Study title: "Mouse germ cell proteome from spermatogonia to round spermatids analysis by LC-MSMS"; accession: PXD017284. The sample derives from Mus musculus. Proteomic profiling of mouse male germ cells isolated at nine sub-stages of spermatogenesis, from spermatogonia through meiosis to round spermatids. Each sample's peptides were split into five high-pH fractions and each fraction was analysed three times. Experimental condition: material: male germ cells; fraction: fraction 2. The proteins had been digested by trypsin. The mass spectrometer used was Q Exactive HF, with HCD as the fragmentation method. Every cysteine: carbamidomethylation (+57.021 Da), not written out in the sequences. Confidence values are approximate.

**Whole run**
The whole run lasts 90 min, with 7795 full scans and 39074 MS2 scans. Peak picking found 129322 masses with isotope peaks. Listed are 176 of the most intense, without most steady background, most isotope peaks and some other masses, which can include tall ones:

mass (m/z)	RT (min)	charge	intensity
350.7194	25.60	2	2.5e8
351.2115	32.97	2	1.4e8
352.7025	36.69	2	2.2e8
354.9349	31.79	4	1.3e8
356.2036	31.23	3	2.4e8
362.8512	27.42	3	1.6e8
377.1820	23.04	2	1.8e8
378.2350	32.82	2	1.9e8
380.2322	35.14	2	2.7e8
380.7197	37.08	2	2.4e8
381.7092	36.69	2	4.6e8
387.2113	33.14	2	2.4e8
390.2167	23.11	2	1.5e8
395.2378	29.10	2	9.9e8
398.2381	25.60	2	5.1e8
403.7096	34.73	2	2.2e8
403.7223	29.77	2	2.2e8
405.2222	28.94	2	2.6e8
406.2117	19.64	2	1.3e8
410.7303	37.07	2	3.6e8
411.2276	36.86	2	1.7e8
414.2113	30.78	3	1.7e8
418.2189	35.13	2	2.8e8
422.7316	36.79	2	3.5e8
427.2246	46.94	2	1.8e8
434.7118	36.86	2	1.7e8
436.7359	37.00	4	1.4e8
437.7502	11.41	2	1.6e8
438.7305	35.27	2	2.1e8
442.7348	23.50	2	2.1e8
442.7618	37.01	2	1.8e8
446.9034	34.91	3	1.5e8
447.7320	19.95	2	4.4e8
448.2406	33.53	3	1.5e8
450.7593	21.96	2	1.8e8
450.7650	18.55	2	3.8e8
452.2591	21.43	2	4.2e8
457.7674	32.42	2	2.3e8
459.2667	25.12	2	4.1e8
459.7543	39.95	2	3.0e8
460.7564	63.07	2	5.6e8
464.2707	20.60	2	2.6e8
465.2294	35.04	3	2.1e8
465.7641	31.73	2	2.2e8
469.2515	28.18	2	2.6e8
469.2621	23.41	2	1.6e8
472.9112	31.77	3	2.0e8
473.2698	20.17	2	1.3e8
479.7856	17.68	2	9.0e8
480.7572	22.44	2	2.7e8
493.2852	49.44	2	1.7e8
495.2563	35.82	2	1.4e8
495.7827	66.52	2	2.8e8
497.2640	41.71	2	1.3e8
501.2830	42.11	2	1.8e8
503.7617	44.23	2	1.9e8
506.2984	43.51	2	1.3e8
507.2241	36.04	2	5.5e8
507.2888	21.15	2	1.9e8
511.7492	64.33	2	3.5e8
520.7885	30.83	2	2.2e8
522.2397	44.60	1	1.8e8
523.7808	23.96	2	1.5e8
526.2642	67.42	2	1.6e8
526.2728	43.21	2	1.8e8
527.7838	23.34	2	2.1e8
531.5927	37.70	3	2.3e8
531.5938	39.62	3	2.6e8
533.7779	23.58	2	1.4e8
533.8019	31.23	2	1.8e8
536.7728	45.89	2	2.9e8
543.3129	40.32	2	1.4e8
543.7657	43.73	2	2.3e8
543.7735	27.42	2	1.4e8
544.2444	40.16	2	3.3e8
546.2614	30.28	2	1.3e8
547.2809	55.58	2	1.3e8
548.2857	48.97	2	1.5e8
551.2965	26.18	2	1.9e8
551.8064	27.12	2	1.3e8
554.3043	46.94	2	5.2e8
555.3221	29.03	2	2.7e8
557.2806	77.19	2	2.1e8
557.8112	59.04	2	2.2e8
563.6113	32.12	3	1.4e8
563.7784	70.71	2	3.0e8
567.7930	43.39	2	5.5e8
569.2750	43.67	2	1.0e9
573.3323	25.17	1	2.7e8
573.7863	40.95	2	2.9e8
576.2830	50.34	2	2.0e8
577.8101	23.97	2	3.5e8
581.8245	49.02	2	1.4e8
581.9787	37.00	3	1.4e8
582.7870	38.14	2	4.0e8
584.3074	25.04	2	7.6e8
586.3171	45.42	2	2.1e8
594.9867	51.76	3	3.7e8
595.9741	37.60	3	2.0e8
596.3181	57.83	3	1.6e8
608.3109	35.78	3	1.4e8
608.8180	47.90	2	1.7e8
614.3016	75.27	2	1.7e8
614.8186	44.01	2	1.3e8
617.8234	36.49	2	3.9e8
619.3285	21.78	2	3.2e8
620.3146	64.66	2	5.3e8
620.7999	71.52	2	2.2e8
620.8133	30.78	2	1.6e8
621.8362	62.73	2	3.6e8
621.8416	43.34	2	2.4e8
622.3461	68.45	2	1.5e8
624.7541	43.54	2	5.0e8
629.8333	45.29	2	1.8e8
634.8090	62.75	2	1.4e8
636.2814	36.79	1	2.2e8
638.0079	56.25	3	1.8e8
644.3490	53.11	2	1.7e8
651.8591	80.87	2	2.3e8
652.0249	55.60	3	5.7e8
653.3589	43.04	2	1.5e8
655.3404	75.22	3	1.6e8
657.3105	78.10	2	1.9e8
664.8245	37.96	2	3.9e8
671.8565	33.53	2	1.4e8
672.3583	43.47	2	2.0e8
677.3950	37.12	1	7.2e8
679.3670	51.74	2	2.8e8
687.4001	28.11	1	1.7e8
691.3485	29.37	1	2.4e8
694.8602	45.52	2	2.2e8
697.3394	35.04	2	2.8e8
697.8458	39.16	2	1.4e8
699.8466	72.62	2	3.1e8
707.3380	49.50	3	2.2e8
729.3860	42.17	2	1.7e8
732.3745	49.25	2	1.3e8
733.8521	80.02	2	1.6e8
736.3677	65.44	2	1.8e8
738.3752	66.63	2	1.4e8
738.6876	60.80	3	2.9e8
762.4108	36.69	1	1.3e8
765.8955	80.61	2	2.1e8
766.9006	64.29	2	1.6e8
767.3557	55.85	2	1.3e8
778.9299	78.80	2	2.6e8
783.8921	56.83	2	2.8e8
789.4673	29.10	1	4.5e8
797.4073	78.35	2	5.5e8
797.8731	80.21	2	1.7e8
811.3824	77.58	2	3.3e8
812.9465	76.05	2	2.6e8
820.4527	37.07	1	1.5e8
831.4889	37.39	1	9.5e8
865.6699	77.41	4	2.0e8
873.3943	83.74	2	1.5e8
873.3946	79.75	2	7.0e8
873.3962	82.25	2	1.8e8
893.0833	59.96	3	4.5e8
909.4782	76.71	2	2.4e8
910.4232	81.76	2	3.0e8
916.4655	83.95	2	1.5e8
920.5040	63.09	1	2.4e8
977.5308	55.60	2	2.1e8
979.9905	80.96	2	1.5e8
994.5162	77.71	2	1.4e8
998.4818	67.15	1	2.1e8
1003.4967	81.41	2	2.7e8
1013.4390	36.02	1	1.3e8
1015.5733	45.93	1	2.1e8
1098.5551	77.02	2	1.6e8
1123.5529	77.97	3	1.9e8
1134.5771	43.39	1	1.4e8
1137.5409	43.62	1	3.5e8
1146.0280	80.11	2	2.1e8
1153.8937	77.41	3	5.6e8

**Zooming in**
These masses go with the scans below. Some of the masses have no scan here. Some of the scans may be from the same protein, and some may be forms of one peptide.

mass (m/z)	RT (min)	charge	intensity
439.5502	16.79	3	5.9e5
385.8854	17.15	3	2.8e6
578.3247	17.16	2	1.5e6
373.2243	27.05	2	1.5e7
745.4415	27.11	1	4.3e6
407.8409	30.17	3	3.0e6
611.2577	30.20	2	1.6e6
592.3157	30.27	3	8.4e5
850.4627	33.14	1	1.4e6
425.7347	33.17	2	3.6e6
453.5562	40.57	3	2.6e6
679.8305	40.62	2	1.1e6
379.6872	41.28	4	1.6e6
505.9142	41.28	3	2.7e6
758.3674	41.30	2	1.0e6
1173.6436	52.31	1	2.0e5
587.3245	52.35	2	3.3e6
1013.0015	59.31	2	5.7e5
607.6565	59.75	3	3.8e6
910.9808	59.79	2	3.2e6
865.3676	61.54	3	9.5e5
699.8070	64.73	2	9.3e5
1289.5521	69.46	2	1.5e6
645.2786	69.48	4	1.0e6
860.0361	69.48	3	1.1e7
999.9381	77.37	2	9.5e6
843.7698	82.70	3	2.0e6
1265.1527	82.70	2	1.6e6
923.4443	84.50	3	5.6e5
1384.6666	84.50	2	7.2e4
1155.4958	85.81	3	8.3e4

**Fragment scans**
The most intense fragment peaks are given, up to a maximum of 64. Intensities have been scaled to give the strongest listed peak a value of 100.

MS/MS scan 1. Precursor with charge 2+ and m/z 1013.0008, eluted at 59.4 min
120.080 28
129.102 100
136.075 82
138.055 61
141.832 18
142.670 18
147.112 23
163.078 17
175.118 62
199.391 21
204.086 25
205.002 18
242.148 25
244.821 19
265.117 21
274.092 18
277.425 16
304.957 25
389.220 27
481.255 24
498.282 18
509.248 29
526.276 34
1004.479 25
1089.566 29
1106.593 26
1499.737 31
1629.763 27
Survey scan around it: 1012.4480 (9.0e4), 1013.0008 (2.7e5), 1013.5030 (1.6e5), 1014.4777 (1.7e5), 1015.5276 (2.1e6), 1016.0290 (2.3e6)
Peptide call: unidentified

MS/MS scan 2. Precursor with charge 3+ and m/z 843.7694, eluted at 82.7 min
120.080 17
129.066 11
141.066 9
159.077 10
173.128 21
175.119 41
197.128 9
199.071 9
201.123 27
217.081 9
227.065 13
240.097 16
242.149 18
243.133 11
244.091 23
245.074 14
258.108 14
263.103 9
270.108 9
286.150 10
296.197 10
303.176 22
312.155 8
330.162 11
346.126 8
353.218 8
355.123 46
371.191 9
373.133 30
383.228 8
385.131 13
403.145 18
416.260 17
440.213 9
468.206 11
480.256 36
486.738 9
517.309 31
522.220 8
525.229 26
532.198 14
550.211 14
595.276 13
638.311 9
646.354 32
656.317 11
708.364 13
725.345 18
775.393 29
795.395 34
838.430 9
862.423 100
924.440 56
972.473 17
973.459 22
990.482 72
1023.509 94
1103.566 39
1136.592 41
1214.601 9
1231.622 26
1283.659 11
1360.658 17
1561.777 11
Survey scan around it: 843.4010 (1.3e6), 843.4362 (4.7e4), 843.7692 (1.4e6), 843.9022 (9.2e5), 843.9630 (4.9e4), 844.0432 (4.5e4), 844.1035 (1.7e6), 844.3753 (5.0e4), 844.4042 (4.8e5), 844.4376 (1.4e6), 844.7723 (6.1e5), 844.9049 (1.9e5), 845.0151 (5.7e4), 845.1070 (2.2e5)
Peptide call: EDQLGLSLLSLEQLQSEETLQR, almost certain, 99%
Source protein: General transcription and DNA repair factor IIH helicase subunit XPD (Ercc2, O08811)
Annotated peaks: 175.119 y1+, 303.176 y2+, 416.260 y3+, 517.309 y4+, 646.354 y5+, 775.393 y6+, 862.423 y7+, 990.482 y8+, 1103.566 y9+, 1231.622 y10+, 1360.658 y11+, 245.074 b2+, 373.133 b3+, 656.317 b6+, 286.150 y2-NH3+, 972.473 y8-H2O+, 973.459 y8-NH3+, 486.738 y8-H2O++, 1214.601 y10-NH3+, 227.065 b2-H2O+, 355.123 b3-H2O+, 468.206 b4-H2O+, 525.229 b5-H2O+, 638.311 b6-H2O+, 725.345 b7-H2O+, 838.430 b8-H2O+, 217.081 a2+, 173.128 internal-LS-CO, 201.123 internal-LS, 240.097 internal-EQ-H2O, 242.149 internal-QL, 243.133 internal-LE, 244.091 internal-DQ, 258.108 internal-EQ, 312.155 internal-SLE-H2O, 330.162 internal-SLE, 346.126 internal-SEE, 371.191 internal-LEQ

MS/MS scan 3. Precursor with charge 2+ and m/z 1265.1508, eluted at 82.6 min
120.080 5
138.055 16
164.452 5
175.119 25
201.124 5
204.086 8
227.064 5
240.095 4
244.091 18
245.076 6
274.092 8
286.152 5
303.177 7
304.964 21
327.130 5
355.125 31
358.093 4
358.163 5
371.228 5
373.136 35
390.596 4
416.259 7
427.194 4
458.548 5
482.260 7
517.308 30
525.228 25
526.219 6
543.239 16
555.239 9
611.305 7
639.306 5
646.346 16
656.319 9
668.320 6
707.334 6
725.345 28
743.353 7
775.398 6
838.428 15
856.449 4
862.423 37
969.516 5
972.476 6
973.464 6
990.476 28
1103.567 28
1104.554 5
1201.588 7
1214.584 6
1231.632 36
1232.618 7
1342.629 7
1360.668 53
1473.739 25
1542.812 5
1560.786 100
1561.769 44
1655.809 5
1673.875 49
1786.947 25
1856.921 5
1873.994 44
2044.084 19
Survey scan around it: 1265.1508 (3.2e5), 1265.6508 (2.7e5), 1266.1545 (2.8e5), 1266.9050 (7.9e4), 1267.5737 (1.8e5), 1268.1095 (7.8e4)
Same neutral mass as scan 2, at another charge and at about the same time. The peaks in common include that scan's y4+, y5+, y6+, y7+, y8+, y9+, y10+ and y11+.
Peptide call: EDQLGLSLLSLEQLQSEETLQR, almost certain, 99%
Source protein: General transcription and DNA repair factor IIH helicase subunit XPD (Ercc2, O08811)
Annotated peaks: 175.119 y1+, 303.177 y2+, 416.259 y3+, 517.308 y4+, 646.346 y5+, 775.398 y6+, 862.423 y7+, 990.476 y8+, 1103.567 y9+, 1231.632 y10+, 1360.668 y11+, 1473.739 y12+, 1560.786 y13+, 1673.875 y14+, 1786.947 y15+, 1873.994 y16+, 2044.084 y18+, 245.076 b2+, 373.136 b3+, 543.239 b5+, 656.319 b6+, 743.353 b7+, 856.449 b8+, 969.516 b9+, 286.152 y2-NH3+, 972.476 y8-H2O+, 973.464 y8-NH3+, 1214.584 y10-NH3+, 227.064 b2-H2O+, 355.125 b3-H2O+, 525.228 b5-H2O+, 526.219 b5-NH3+, 639.306 b6-NH3+, 725.345 b7-H2O+, 838.428 b8-H2O+, 201.124 internal-LS, 244.091 internal-DQ, 371.228 internal-LGLS

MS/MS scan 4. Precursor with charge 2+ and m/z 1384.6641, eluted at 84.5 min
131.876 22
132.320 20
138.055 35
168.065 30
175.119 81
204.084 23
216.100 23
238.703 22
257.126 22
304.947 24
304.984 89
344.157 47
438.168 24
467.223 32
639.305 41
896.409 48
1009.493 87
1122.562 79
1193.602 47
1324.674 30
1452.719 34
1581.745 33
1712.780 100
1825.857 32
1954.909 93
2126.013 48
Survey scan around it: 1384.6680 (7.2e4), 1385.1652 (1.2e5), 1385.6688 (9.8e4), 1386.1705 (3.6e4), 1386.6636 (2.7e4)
Peptide call: TNQQTAGLEIMEQMALLQETAYER, almost certain, 99%
Source protein: Conserved oligomeric Golgi complex subunit 6 (Cog6, Q8R3I3)
Annotated peaks: 175.119 y1+, 467.223 y3+, 639.305 y5+, 896.409 y7+, 1009.493 y8+, 1122.562 y9+, 1193.602 y10+, 1324.674 y11+, 1452.719 y12+, 1581.745 y13+, 1712.780 y14+, 1825.857 y15+, 1954.909 y16+, 216.100 b2+, 344.157 b3+

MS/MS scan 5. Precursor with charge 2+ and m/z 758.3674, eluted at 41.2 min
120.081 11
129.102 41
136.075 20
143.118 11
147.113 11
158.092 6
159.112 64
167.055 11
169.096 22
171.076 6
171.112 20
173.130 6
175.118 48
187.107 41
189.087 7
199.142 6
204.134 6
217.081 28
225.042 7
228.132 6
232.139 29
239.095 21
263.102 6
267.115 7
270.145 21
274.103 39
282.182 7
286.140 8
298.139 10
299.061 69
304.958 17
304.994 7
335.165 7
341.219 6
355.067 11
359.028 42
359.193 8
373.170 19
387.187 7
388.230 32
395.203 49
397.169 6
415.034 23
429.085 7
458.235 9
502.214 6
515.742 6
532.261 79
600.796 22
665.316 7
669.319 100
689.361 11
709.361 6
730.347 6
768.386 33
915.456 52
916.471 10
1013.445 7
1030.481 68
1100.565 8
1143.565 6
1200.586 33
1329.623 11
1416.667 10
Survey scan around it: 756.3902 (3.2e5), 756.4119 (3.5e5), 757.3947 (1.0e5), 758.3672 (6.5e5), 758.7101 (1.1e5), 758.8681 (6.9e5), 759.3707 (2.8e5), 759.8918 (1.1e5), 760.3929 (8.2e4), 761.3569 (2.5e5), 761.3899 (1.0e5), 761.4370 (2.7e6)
Peptide call: VSEGIDFVHHYGR, almost certain, 99%
Source protein: General transcription and DNA repair factor IIH helicase subunit XPD (Ercc2, O08811)
Annotated peaks: 175.118 y1+, 232.139 y2+, 395.203 y3+, 532.261 y4+, 669.319 y5+, 768.386 y6+, 915.456 y7+, 458.235 y7++, 1030.481 y8+, 515.742 y8++, 1143.565 y9+, 1200.586 y10+, 600.796 y10++, 1329.623 y11+, 665.316 y11++, 1416.667 y12+, 187.107 b2+, 373.170 b4+, 158.092 y1-NH3+, 1013.445 y8-NH3+, 169.096 b2-H2O+, 298.139 b3-H2O+, 159.112 a2+, 143.118 internal-GI-CO, 171.112 internal-GI, 189.087 internal-SE-CO, 217.081 internal-SE, 263.102 internal-DF, 274.103 internal-SEG, 286.140 internal-GID, 387.187 internal-SEGI, 120.081 immonium F, 136.075 immonium Y

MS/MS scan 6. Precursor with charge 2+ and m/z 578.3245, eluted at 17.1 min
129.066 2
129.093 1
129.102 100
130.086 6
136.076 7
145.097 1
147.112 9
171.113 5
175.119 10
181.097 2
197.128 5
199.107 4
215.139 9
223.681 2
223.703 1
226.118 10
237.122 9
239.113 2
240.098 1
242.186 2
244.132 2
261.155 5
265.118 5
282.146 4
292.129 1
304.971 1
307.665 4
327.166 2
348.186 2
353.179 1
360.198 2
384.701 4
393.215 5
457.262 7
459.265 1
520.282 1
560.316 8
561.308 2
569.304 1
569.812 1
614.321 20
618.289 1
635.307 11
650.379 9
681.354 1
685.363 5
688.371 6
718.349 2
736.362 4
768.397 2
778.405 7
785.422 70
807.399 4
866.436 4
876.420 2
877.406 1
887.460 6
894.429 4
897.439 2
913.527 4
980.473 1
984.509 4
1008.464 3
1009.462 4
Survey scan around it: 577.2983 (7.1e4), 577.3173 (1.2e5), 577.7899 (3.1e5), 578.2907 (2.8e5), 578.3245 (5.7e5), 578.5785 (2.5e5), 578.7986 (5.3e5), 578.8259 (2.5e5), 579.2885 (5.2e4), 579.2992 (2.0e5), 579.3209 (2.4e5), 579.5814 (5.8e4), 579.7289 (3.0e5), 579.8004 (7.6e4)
Peptide call: ELKPQTVQGR, almost certain, 99%
Source protein: Tetratricopeptide repeat protein 21B (Ttc21b, Q0HA38)
Annotated peaks: 175.119 y1+, 360.198 y3+, 459.265 y4+, 560.316 y5+, 688.371 y6+, 785.422 y7+, 393.215 y7++, 457.262 y8++, 768.397 y7-NH3+, 384.701 y7-NH3++, 215.139 a2+, 569.812 precursor-NH3++, 327.166 internal-PQT
Probable second peptide in the scan: ATPTTAPGTSPR, charge 2, m/z 578.80; its peaks: 614.321 y6+, 685.363 y7+, 887.460 y9+, 984.509 y10+

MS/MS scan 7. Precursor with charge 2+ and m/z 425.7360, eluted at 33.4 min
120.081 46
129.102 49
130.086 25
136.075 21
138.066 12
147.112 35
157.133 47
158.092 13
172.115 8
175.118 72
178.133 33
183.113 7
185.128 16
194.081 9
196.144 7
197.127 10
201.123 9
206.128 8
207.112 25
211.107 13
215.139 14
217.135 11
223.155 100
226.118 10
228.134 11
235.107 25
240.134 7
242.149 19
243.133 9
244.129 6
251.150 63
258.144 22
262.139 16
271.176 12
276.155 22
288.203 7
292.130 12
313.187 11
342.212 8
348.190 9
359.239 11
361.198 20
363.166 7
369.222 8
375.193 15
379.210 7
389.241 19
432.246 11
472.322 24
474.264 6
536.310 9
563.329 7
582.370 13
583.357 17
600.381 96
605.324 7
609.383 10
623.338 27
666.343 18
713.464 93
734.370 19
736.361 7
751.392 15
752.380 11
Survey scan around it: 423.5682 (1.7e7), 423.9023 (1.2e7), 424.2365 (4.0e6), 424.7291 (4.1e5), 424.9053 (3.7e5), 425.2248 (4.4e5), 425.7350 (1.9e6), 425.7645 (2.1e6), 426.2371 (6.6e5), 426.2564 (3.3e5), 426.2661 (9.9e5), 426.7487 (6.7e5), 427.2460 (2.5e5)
Peptide call: VQSFLEK, almost certain, 99%
Source protein: Tetratricopeptide repeat protein 21B (Ttc21b, Q0HA38)
Annotated peaks: 147.112 y1+, 276.155 y2+, 389.241 y3+, 536.310 y4+, 623.338 y5+, 751.392 y6+, 228.134 b2+, 129.102 y1-H2O+, 130.086 y1-NH3+, 258.144 y2-H2O+, 605.324 y5-H2O+, 734.370 y6-NH3+, 211.107 b2-NH3+, 348.190 internal-SFL, 363.166 internal-QSF, 120.081 immonium F

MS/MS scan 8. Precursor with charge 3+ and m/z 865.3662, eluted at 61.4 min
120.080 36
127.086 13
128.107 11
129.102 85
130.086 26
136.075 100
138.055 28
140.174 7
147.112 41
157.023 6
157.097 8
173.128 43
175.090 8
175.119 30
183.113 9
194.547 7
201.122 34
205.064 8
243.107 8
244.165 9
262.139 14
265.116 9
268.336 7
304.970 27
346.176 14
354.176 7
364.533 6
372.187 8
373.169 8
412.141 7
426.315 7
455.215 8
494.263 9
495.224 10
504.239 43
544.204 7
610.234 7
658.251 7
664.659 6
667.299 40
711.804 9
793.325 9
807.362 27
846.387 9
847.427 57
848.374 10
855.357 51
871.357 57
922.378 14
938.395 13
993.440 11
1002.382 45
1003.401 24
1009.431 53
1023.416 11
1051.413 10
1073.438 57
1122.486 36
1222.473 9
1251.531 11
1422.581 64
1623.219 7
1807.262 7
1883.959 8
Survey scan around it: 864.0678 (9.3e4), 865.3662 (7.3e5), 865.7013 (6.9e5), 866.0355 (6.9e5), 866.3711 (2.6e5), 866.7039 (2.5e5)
Peptide call: VTYMVHDFEEGGGVAMGM(+15.99)YNQDK, more likely than not, 75%; or VTYMVHDFEEGGGVAM(+15.99)GMYNQDK, less likely, 25%
Positional isomers that this scan does not fully resolve.
Source protein: Isocitrate dehydrogenase [NADP] cytoplasmic (Idh1, O88844)
Annotated peaks, taking the likeliest candidate: 147.112 y1+, 262.139 y2+, 504.239 y4+, 667.299 y5+, 871.357 y7+, 1073.438 y9+, 201.122 b2+, 495.224 b4+, 846.387 b7+, 993.440 b8+, 1122.486 b9+, 1251.531 b10+, 1422.581 b13+, 711.804 b13++, 129.102 y1-H2O+, 130.086 y1-NH3+, 372.187 y3-H2O+, 373.169 y3-NH3+, 807.362 y7-CH4SO+, 938.395 y8-CH4SO+, 1009.431 y9-CH4SO+, 183.113 b2-H2O+, 346.176 b3-H2O+, 173.128 a2+, 157.097 internal-GV, 205.064 internal-GM(+15.99), 243.107 internal-NQ, 265.116 internal-TY, 120.080 immonium F, 136.075 immonium Y

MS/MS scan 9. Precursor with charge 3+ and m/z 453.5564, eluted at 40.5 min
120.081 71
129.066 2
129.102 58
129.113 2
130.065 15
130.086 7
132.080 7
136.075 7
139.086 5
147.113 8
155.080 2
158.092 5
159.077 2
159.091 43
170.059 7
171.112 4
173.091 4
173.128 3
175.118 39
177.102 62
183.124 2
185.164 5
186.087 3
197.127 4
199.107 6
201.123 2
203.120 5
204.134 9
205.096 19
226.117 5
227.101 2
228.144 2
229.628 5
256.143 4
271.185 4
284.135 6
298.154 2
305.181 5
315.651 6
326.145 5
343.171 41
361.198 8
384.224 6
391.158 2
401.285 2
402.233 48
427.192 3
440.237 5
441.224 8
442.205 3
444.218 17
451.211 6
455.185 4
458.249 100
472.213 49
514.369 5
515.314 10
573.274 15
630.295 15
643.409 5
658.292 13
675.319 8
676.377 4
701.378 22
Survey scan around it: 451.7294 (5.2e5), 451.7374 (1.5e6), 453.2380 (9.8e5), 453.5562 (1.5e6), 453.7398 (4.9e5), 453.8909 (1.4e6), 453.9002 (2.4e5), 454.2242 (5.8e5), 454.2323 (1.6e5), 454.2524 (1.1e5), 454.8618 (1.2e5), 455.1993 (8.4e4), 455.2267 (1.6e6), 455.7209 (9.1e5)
Peptide call: RADEWKDPWR, almost certain, 99%
Source protein: Zinc finger CCCH domain-containing protein 18 (Zc3h18, Q0P678)
Annotated peaks: 175.118 y1+, 361.198 y2+, 458.249 y3+, 229.628 y3++, 573.274 y4+, 228.144 b2+, 343.171 b3+, 472.213 b4+, 658.292 b5+, 451.211 b7++, 158.092 y1-NH3+, 440.237 y3-H2O+, 441.224 y3-NH3+, 326.145 b3-NH3+, 455.185 b4-NH3+, 442.205 b7-H2O++, 129.113 a1+, 444.218 a4+, 630.295 a5+, 159.091 immonium W

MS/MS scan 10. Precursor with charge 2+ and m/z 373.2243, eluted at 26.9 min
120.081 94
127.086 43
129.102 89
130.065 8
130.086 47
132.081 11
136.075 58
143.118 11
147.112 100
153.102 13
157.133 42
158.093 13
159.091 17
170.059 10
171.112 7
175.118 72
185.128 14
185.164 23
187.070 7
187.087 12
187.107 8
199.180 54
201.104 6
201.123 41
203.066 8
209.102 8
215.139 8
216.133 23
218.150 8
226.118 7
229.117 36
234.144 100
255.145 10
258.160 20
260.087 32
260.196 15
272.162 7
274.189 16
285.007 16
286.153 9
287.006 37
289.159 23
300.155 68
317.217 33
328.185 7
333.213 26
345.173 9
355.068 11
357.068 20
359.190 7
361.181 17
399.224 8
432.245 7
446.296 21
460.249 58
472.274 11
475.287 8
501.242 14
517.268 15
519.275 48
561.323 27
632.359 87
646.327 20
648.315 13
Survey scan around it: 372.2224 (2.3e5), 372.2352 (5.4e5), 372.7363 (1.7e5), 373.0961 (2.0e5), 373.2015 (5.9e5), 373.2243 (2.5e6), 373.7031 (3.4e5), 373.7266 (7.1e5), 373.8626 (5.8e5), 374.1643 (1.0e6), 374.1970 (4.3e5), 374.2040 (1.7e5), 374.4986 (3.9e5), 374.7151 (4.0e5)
Peptide call: IADLVSK, almost certain, 99%
Source protein: General transcription and DNA repair factor IIH helicase subunit XPD (Ercc2, O08811)
Annotated peaks: 147.112 y1+, 234.144 y2+, 333.213 y3+, 446.296 y4+, 561.323 y5+, 632.359 y6+, 185.128 b2+, 300.155 b3+, 129.102 y1-H2O+, 130.086 y1-NH3+, 216.133 y2-H2O+, 215.139 y4-NH3++, 157.133 a2+, 272.162 a3+, 328.185 internal-DLV, 399.224 internal-ADLV

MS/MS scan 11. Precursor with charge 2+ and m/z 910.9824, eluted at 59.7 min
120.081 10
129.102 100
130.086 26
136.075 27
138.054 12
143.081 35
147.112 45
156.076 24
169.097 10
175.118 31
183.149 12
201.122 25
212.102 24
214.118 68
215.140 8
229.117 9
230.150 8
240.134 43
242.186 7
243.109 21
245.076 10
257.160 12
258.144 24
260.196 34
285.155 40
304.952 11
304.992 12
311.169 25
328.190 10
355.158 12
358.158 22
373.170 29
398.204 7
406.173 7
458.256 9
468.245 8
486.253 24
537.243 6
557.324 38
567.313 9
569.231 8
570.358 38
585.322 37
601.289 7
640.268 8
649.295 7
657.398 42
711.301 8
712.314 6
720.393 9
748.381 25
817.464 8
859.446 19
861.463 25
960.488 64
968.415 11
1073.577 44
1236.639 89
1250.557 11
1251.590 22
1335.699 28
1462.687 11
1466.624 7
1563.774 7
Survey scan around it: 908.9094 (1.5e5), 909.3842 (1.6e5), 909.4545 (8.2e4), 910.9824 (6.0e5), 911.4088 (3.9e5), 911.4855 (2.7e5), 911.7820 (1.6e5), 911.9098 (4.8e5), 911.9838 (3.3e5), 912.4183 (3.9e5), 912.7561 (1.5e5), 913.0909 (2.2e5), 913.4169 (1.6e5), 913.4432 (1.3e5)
Peptide call: KEDLVYLTSDSPNVLK, almost certain, 99%
Source protein: tRNA methyltransferase 10 homolog A (Trmt10a, A0A0R4J205)
Annotated peaks: 147.112 y1+, 260.196 y2+, 570.358 y5+, 657.398 y6+, 859.446 y8+, 960.488 y9+, 1073.577 y10+, 1236.639 y11+, 1335.699 y12+, 258.144 b2+, 373.170 b3+, 486.253 b4+, 585.322 b5+, 748.381 b6+, 861.463 b7+, 1251.590 b11+, 1462.687 b13+, 129.102 y1-H2O+, 130.086 y1-NH3+, 242.186 y2-H2O+, 240.134 b2-H2O+, 355.158 b3-H2O+, 468.245 b4-H2O+, 567.313 b5-H2O+, 230.150 a2+, 458.256 a4+, 557.324 a5+, 720.393 a6+, 201.122 internal-DL-CO, 212.102 internal-PN, 214.118 internal-NV, 215.140 internal-LT, 229.117 internal-DL, 245.076 internal-ED, 311.169 internal-PNV, 358.158 internal-EDL, 136.075 immonium Y

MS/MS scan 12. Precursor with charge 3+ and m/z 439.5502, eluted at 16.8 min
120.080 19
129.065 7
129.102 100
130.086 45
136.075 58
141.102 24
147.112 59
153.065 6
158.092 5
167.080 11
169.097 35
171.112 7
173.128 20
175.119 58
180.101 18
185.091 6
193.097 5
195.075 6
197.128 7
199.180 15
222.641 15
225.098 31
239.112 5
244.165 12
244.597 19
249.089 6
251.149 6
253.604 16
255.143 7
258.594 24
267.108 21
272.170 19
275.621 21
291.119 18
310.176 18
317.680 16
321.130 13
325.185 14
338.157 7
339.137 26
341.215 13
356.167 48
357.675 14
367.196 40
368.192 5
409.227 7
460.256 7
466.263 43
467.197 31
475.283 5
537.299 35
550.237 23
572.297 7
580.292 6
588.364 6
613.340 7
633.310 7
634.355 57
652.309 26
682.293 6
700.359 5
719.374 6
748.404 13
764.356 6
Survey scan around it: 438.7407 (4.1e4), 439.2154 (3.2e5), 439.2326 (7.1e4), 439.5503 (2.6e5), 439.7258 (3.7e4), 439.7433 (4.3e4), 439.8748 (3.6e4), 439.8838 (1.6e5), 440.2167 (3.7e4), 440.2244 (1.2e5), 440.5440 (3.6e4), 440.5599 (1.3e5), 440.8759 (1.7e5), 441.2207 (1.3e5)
Peptide call: HSNQTNPAVGYK as its M+1 isotope, almost certain, 99%
Source protein: Tetratricopeptide repeat protein 21B (Ttc21b, Q0HA38)
Annotated peaks: 147.112 y1+, 310.176 y2+, 367.196 y3+, 466.263 y4+, 537.299 y5+, 634.355 y6+, 317.680 y6++, 748.404 y7+, 225.098 b2+, 339.137 b3+, 467.197 b4+, 682.293 b6+, 129.102 y1-H2O+, 130.086 y1-NH3+, 321.130 b3-H2O+, 550.237 b5-H2O+, 275.621 b5-H2O++, 141.102 internal-PA-CO, 169.097 internal-PA, 171.112 internal-AV, 325.185 internal-PAVG, 136.075 immonium Y

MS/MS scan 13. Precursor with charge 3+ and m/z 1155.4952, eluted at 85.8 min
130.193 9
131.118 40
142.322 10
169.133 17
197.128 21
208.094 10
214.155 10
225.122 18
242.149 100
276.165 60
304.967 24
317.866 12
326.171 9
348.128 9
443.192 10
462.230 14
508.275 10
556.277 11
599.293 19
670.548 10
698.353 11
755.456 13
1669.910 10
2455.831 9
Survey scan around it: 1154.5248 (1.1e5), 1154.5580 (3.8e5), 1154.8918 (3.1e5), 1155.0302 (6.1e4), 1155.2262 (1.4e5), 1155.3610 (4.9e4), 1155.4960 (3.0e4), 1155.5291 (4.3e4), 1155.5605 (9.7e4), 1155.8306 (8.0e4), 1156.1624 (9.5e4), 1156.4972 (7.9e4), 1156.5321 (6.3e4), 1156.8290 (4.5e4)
Peptide call: LQIDPVMVETMEMSQDYYDMESMVHADTR, about even, 60%
Source protein: Zinc finger CCCH domain-containing protein 14 (Zc3h14, Q8BJ05), if the peptide is right
Annotated peaks: 276.165 y2+, 462.230 y4+, 599.293 y5+, 698.353 y6+, 242.149 b2+, 225.122 b2-NH3+, 214.155 a2+, 169.133 internal-PV-CO, 197.128 internal-PV, 326.171 internal-IDP, 443.192 internal-DPVM, 556.277 internal-PVMVE

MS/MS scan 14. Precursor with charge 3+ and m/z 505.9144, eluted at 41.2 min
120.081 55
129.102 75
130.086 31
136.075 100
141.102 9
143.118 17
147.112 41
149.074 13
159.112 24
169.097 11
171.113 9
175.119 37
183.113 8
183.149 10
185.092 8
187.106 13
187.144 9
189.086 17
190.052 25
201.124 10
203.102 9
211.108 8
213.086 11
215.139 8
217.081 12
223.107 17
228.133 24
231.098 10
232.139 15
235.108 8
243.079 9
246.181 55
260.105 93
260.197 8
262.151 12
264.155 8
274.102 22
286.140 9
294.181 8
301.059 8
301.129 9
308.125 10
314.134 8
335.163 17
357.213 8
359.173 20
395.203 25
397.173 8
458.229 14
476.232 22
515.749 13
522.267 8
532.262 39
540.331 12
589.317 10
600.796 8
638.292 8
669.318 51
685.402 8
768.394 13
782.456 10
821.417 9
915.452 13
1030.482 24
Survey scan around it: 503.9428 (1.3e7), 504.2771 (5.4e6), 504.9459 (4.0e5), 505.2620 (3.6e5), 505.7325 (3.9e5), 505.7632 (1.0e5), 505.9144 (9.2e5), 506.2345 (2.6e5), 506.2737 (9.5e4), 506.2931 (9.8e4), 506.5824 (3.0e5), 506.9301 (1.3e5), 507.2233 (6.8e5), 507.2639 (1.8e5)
Same neutral mass as scan 5, in a different charge state and at about the same time. Shared peaks include that scan's y4+, y5+, y6+, y7+, y7++, y8+, y8++ and y10++.
Peptide call: VSEGIDFVHHYGR, almost certain, 99%
Source protein: General transcription and DNA repair factor IIH helicase subunit XPD (Ercc2, O08811)
Annotated peaks: 175.119 y1+, 232.139 y2+, 395.203 y3+, 532.262 y4+, 669.318 y5+, 335.163 y5++, 768.394 y6+, 915.452 y7+, 458.229 y7++, 1030.482 y8+, 515.749 y8++, 600.796 y10++, 187.106 b2+, 169.097 b2-H2O+, 159.112 a2+, 274.102 internal-SEG, 286.140 internal-GID, 120.081 immonium F, 136.075 immonium Y

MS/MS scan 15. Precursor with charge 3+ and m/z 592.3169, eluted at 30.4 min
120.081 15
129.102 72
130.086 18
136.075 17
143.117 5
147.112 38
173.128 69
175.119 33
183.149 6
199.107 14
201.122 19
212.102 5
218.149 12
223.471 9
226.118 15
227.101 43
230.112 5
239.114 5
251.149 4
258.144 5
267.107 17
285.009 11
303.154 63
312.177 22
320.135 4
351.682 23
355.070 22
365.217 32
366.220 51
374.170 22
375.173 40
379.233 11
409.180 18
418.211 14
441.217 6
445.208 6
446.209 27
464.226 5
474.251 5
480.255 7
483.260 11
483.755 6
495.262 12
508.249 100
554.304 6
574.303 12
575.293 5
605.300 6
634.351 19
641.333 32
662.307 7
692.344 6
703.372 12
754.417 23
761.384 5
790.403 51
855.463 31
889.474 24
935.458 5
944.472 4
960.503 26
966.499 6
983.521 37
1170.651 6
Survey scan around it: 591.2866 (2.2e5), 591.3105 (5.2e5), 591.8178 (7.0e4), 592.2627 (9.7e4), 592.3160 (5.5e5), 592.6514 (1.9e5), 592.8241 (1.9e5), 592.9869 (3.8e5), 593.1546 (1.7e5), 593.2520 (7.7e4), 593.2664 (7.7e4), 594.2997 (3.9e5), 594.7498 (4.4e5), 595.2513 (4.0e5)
Peptide call: HEAAVPPLAVSSSRPEK, almost certain, 99%
Source protein: Zinc finger CCCH domain-containing protein 14 (Zc3h14, Q8BJ05)
Annotated peaks: 147.112 y1+, 703.372 y6+, 790.403 y7+, 889.474 y8+, 960.503 y9+, 1170.651 y11+, 634.351 y12++, 267.107 b2+, 409.180 b4+, 508.249 b5+, 605.300 b6+, 303.154 b6++, 351.682 b7++, 129.102 y1-H2O+, 130.086 y1-NH3+, 258.144 y2-H2O+, 320.135 b3-H2O+, 239.114 a2+, 480.255 a5+, 365.217 internal-AVPP, 379.233 internal-PPLA

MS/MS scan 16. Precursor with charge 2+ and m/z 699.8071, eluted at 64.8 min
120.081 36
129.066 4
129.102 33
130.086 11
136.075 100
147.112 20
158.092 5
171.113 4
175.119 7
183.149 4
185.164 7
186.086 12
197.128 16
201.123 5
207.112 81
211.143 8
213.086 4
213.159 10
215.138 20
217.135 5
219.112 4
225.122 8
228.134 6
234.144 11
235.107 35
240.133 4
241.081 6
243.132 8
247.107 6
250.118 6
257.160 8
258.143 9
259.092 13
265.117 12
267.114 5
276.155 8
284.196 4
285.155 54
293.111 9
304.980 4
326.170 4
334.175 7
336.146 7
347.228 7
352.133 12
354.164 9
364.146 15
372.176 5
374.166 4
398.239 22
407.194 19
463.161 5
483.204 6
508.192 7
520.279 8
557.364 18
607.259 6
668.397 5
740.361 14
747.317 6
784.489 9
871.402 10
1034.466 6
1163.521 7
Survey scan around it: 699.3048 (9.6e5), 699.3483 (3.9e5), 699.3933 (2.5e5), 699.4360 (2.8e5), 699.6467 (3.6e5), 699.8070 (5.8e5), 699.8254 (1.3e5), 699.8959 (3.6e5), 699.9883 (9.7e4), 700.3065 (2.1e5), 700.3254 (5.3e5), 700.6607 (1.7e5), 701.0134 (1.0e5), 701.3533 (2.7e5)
Peptide call: AYEYMGYIMEK as its M+1 isotope, almost certain, 99%
Source protein: Tetratricopeptide repeat protein 21B (Ttc21b, Q0HA38)
Annotated peaks: 147.112 y1+, 276.155 y2+, 407.194 y3+, 520.279 y4+, 740.361 y6+, 871.402 y7+, 1034.466 y8+, 235.107 b2+, 364.146 b3+, 129.102 y1-H2O+, 130.086 y1-NH3+, 258.143 y2-H2O+, 207.112 a2+, 265.117 internal-YE-CO, 293.111 internal-YE, 334.175 internal-GYI, 352.133 internal-YMG, 136.075 immonium Y

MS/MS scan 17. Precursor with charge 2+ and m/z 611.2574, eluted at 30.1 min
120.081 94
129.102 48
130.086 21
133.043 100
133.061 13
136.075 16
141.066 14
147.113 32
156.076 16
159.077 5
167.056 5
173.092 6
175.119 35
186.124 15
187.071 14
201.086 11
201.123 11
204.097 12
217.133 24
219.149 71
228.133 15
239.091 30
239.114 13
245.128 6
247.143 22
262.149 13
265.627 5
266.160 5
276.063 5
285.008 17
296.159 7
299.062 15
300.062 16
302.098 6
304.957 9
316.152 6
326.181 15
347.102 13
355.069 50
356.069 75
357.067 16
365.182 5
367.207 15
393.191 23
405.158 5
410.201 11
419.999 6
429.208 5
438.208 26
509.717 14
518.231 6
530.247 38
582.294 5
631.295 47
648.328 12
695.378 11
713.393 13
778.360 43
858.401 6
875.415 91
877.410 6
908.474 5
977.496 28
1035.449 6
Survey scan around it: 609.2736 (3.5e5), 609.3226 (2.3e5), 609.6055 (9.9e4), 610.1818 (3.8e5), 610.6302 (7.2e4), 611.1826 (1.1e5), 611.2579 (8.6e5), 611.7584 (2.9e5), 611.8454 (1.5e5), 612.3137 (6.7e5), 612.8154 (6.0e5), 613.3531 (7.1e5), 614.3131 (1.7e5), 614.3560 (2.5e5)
Peptide call: ADCPFTHMSR, almost certain, 99%
Source protein: Zinc finger CCCH domain-containing protein 14 (Zc3h14, Q8BJ05)
Annotated peaks: 175.119 y1+, 262.149 y2+, 393.191 y3+, 530.247 y4+, 631.295 y5+, 316.152 y5++, 778.360 y6+, 875.415 y7+, 438.208 y7++, 1035.449 y8+, 518.231 y8++, 187.071 b2+, 347.102 b3+, 245.128 y2-NH3+, 858.401 y7-NH3+, 429.208 y7-H2O++, 509.717 y8-NH3++, 159.077 a2+, 405.158 internal-CPF, 120.081 immonium F, 133.043 immonium C(cam)

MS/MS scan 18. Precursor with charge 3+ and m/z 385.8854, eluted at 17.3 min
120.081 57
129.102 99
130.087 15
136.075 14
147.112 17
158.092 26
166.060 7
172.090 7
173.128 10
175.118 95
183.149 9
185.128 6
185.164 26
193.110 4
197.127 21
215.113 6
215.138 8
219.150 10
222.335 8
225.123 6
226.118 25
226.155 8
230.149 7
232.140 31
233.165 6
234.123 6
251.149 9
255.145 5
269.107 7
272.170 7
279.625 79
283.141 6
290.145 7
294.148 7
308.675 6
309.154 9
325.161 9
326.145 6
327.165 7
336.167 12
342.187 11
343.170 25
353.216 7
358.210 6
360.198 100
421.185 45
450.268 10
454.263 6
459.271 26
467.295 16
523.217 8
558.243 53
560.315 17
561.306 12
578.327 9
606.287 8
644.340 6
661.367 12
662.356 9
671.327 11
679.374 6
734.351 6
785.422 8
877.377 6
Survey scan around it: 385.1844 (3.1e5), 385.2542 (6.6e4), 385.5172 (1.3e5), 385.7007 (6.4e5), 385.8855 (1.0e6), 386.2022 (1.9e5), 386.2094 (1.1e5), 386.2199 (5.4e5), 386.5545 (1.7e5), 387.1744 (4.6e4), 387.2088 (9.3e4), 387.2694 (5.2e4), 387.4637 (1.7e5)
Same neutral mass as scan 6, at another charge and at about the same time. The peaks in common include that scan's y1+, y3+, y5+ and y7+.
Peptide call: ELKPQTVQGR, almost certain, 99%
Source protein: Tetratricopeptide repeat protein 21B (Ttc21b, Q0HA38)
Annotated peaks: 175.118 y1+, 232.140 y2+, 360.198 y3+, 560.315 y5+, 785.422 y7+, 158.092 y1-NH3+, 215.113 y2-NH3+, 342.187 y3-H2O+, 343.170 y3-NH3+, 172.090 y3-NH3++, 225.123 b2-H2O+, 353.216 b3-H2O+, 450.268 b4-H2O+, 578.327 b5-H2O+, 679.374 b6-H2O+, 215.138 a2+, 309.154 internal-PQT-H2O, 327.165 internal-PQT, 467.295 internal-LKPQ

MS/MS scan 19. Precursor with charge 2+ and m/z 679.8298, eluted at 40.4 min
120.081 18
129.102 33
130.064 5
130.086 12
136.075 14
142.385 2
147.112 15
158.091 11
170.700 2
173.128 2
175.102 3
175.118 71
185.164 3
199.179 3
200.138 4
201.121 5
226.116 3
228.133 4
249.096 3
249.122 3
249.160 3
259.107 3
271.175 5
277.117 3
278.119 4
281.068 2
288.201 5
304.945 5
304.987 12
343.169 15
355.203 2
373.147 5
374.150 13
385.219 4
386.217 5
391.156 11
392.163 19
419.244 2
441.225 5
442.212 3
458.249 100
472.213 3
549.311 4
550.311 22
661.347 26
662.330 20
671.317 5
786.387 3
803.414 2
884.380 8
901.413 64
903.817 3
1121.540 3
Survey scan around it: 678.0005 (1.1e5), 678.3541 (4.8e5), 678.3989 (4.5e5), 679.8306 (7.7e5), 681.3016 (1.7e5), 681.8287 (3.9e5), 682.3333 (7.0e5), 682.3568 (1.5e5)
Same neutral mass as scan 9, at another charge and at about the same time. Recurring here: scan 9's b3+, b4+, y1+ and y3+.
Peptide call: RADEWKDPWR, highly likely, 95%
Source protein: Zinc finger CCCH domain-containing protein 18 (Zc3h18, Q0P678)
Annotated peaks: 175.118 y1+, 458.249 y3+, 343.169 b3+, 472.213 b4+, 786.387 b6+, 901.413 b7+, 158.091 y1-NH3+, 441.225 y3-NH3+, 884.380 b7-NH3+, 671.317 precursor-NH3++

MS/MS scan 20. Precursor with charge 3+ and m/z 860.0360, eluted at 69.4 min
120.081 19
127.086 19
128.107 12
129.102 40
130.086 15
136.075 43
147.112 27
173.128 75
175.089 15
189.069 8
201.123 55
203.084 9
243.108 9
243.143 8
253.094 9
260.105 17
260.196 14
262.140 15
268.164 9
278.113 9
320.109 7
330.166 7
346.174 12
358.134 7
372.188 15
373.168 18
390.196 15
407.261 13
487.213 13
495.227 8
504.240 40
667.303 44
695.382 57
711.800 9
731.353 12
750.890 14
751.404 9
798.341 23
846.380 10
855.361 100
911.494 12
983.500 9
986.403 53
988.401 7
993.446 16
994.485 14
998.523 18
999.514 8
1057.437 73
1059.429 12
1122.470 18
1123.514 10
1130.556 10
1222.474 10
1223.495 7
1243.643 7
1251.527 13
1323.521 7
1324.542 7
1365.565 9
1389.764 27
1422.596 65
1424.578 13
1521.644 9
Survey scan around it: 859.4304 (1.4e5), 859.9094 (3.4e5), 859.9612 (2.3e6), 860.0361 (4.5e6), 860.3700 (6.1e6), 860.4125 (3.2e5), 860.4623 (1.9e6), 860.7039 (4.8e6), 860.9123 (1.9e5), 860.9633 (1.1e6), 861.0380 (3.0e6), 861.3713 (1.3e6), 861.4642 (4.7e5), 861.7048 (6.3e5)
Peptide call: VTYMVHDFEEGGGVAMGMYNQDK, almost certain, 99%
Source protein: Isocitrate dehydrogenase [NADP] cytoplasmic (Idh1, O88844)
Annotated peaks: 147.112 y1+, 262.140 y2+, 390.196 y3+, 504.240 y4+, 667.303 y5+, 798.341 y6+, 855.361 y7+, 986.403 y8+, 1057.437 y9+, 201.123 b2+, 495.227 b4+, 731.353 b6+, 846.380 b7+, 993.446 b8+, 1251.527 b10+, 1365.565 b12+, 1422.596 b13+, 711.800 b13++, 1521.644 b14+, 129.102 y1-H2O+, 130.086 y1-NH3+, 372.188 y3-H2O+, 373.168 y3-NH3+, 487.213 y4-NH3+, 346.174 b3-H2O+, 173.128 a2+, 175.089 internal-AM-CO, 189.069 internal-MG, 203.084 internal-AM, 243.108 internal-NQ, 253.094 internal-HD, 260.105 internal-AMG, 278.113 internal-YN, 320.109 internal-MGM, 358.134 internal-NQD, 120.081 immonium F, 136.075 immonium Y

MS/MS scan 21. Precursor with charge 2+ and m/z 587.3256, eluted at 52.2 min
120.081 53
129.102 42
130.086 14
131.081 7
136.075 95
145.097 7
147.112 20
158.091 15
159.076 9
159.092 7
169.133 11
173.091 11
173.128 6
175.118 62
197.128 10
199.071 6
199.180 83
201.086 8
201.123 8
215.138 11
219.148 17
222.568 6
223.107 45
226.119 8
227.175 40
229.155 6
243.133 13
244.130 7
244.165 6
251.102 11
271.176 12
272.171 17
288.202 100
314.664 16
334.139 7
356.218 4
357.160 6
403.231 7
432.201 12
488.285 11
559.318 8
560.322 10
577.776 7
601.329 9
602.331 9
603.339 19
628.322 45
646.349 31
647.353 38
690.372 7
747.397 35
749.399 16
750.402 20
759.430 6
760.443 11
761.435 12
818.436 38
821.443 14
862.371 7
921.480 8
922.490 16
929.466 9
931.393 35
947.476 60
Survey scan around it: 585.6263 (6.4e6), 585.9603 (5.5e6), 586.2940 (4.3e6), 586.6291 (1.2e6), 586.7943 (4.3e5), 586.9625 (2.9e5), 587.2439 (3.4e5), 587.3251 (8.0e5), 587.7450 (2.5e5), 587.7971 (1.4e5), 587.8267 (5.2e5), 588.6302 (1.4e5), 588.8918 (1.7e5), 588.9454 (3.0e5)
Peptide call: LLEAGSSLDIR, almost certain, 99%
Source protein: Palmitoyltransferase ZDHHC13 (Zdhhc13, Q9CWU2)
Annotated peaks: 175.118 y1+, 288.202 y2+, 403.231 y3+, 603.339 y5+, 690.372 y6+, 747.397 y7+, 818.436 y8+, 947.476 y9+, 227.175 b2+, 356.218 b3+, 158.091 y1-NH3+, 271.176 y2-NH3+, 929.466 y9-H2O+, 199.180 a2+

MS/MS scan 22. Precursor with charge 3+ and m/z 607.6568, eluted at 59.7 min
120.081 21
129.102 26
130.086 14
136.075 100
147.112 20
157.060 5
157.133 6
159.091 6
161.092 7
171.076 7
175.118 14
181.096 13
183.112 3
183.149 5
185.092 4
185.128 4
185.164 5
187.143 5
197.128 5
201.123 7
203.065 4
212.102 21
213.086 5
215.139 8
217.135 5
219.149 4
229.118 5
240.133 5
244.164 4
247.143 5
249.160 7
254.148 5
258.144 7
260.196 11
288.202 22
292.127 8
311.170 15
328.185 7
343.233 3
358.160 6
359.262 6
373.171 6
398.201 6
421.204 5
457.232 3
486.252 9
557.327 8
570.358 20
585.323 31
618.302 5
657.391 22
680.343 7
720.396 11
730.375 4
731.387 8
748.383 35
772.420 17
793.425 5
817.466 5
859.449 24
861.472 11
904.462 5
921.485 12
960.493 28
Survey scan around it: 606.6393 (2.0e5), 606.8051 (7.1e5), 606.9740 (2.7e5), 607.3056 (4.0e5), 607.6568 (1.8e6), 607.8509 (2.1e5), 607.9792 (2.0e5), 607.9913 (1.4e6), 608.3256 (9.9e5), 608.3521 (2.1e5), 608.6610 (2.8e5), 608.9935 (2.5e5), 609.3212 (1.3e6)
Same neutral mass as scan 11, in a different charge state and at about the same time. The peaks in common include that scan's b6+, b7+, y1+, y2+, y5+, y6+, y8+ and y9+.
Peptide call: KEDLVYLTSDSPNVLK, almost certain, 99%
Source protein: tRNA methyltransferase 10 homolog A (Trmt10a, A0A0R4J205)
Annotated peaks: 147.112 y1+, 260.196 y2+, 359.262 y3+, 570.358 y5+, 657.391 y6+, 772.420 y7+, 859.449 y8+, 960.493 y9+, 258.144 b2+, 373.171 b3+, 486.252 b4+, 585.323 b5+, 748.383 b6+, 861.472 b7+, 129.102 y1-H2O+, 130.086 y1-NH3+, 240.133 b2-H2O+, 730.375 b6-H2O+, 557.327 a5+, 185.092 internal-SP, 187.143 internal-LT-CO, 197.128 internal-LT-H2O, 201.123 internal-DL-CO, 203.065 internal-SD, 212.102 internal-PN, 215.139 internal-LT, 229.118 internal-DL, 311.170 internal-PNV, 328.185 internal-DLV, 358.160 internal-EDL, 398.201 internal-SPNV, 136.075 immonium Y

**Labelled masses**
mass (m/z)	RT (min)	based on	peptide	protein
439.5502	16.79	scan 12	HSNQTNPAVGYK as its M+1 isotope	Ttc21b
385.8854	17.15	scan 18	ELKPQTVQGR	Ttc21b
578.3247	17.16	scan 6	ELKPQTVQGR	Ttc21b
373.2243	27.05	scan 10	IADLVSK	Ercc2
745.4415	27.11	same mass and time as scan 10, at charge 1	IADLVSK	Ercc2
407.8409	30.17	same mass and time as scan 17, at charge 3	ADCPFTHMSR	Zc3h14
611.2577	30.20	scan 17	ADCPFTHMSR	Zc3h14
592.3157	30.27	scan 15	HEAAVPPLAVSSSRPEK	Zc3h14
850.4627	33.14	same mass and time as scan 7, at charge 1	VQSFLEK	Ttc21b
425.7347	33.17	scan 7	VQSFLEK	Ttc21b
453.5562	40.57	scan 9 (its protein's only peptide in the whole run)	RADEWKDPWR	Zc3h18 (rests on one peptide)
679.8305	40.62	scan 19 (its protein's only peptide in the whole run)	RADEWKDPWR	Zc3h18 (rests on one peptide)
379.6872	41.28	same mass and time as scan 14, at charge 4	VSEGIDFVHHYGR	Ercc2
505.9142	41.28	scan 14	VSEGIDFVHHYGR	Ercc2
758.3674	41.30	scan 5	VSEGIDFVHHYGR	Ercc2
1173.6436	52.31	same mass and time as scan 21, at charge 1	LLEAGSSLDIR	Zdhhc13
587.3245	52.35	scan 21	LLEAGSSLDIR	Zdhhc13
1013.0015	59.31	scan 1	unknown	-
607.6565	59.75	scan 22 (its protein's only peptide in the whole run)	KEDLVYLTSDSPNVLK	Trmt10a (rests on one peptide)
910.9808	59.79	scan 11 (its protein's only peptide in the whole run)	KEDLVYLTSDSPNVLK	Trmt10a (rests on one peptide)
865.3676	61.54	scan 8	VTYMVHDFEEGGGVAMGM(+15.99)YNQDK (site uncertain)	Idh1
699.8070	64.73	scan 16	AYEYMGYIMEK as its M+1 isotope	Ttc21b
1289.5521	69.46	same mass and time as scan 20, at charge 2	VTYMVHDFEEGGGVAMGMYNQDK	Idh1
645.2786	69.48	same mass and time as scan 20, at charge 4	VTYMVHDFEEGGGVAMGMYNQDK	Idh1
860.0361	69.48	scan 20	VTYMVHDFEEGGGVAMGMYNQDK	Idh1
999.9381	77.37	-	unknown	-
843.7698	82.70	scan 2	EDQLGLSLLSLEQLQSEETLQR	Ercc2
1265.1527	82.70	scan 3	EDQLGLSLLSLEQLQSEETLQR	Ercc2
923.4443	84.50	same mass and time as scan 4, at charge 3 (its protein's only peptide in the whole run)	TNQQTAGLEIMEQMALLQETAYER	Cog6 (rests on one peptide)
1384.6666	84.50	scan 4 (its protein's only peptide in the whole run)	TNQQTAGLEIMEQMALLQETAYER	Cog6 (rests on one peptide)
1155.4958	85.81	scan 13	LQIDPVMVETMEMSQDYYDMESMVHADTR (uncertain)	Zc3h14, if the peptide is right

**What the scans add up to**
- Scans 2, 3, 5, 10 and 14: 3 peptides of General transcription and DNA repair factor IIH helicase subunit XPD (Ercc2, O08811). These scans cover residues 217-223, 604-616 and 731-752 of its 760 residues.
- Scans 6, 7, 12, 16 and 18: 4 peptides of Tetratricopeptide repeat protein 21B (Ttc21b, Q0HA38). These scans cover residues 309-315, 1109-1118, 1232-1242 and 1259-1270 of its 1315 residues.
- Scans 15 and 17: 2 peptides of Zinc finger CCCH domain-containing protein 14 (Zc3h14, Q8BJ05). These scans cover residues 110-126 and 650-659 of its 735 residues. Scan 13 may belong here too.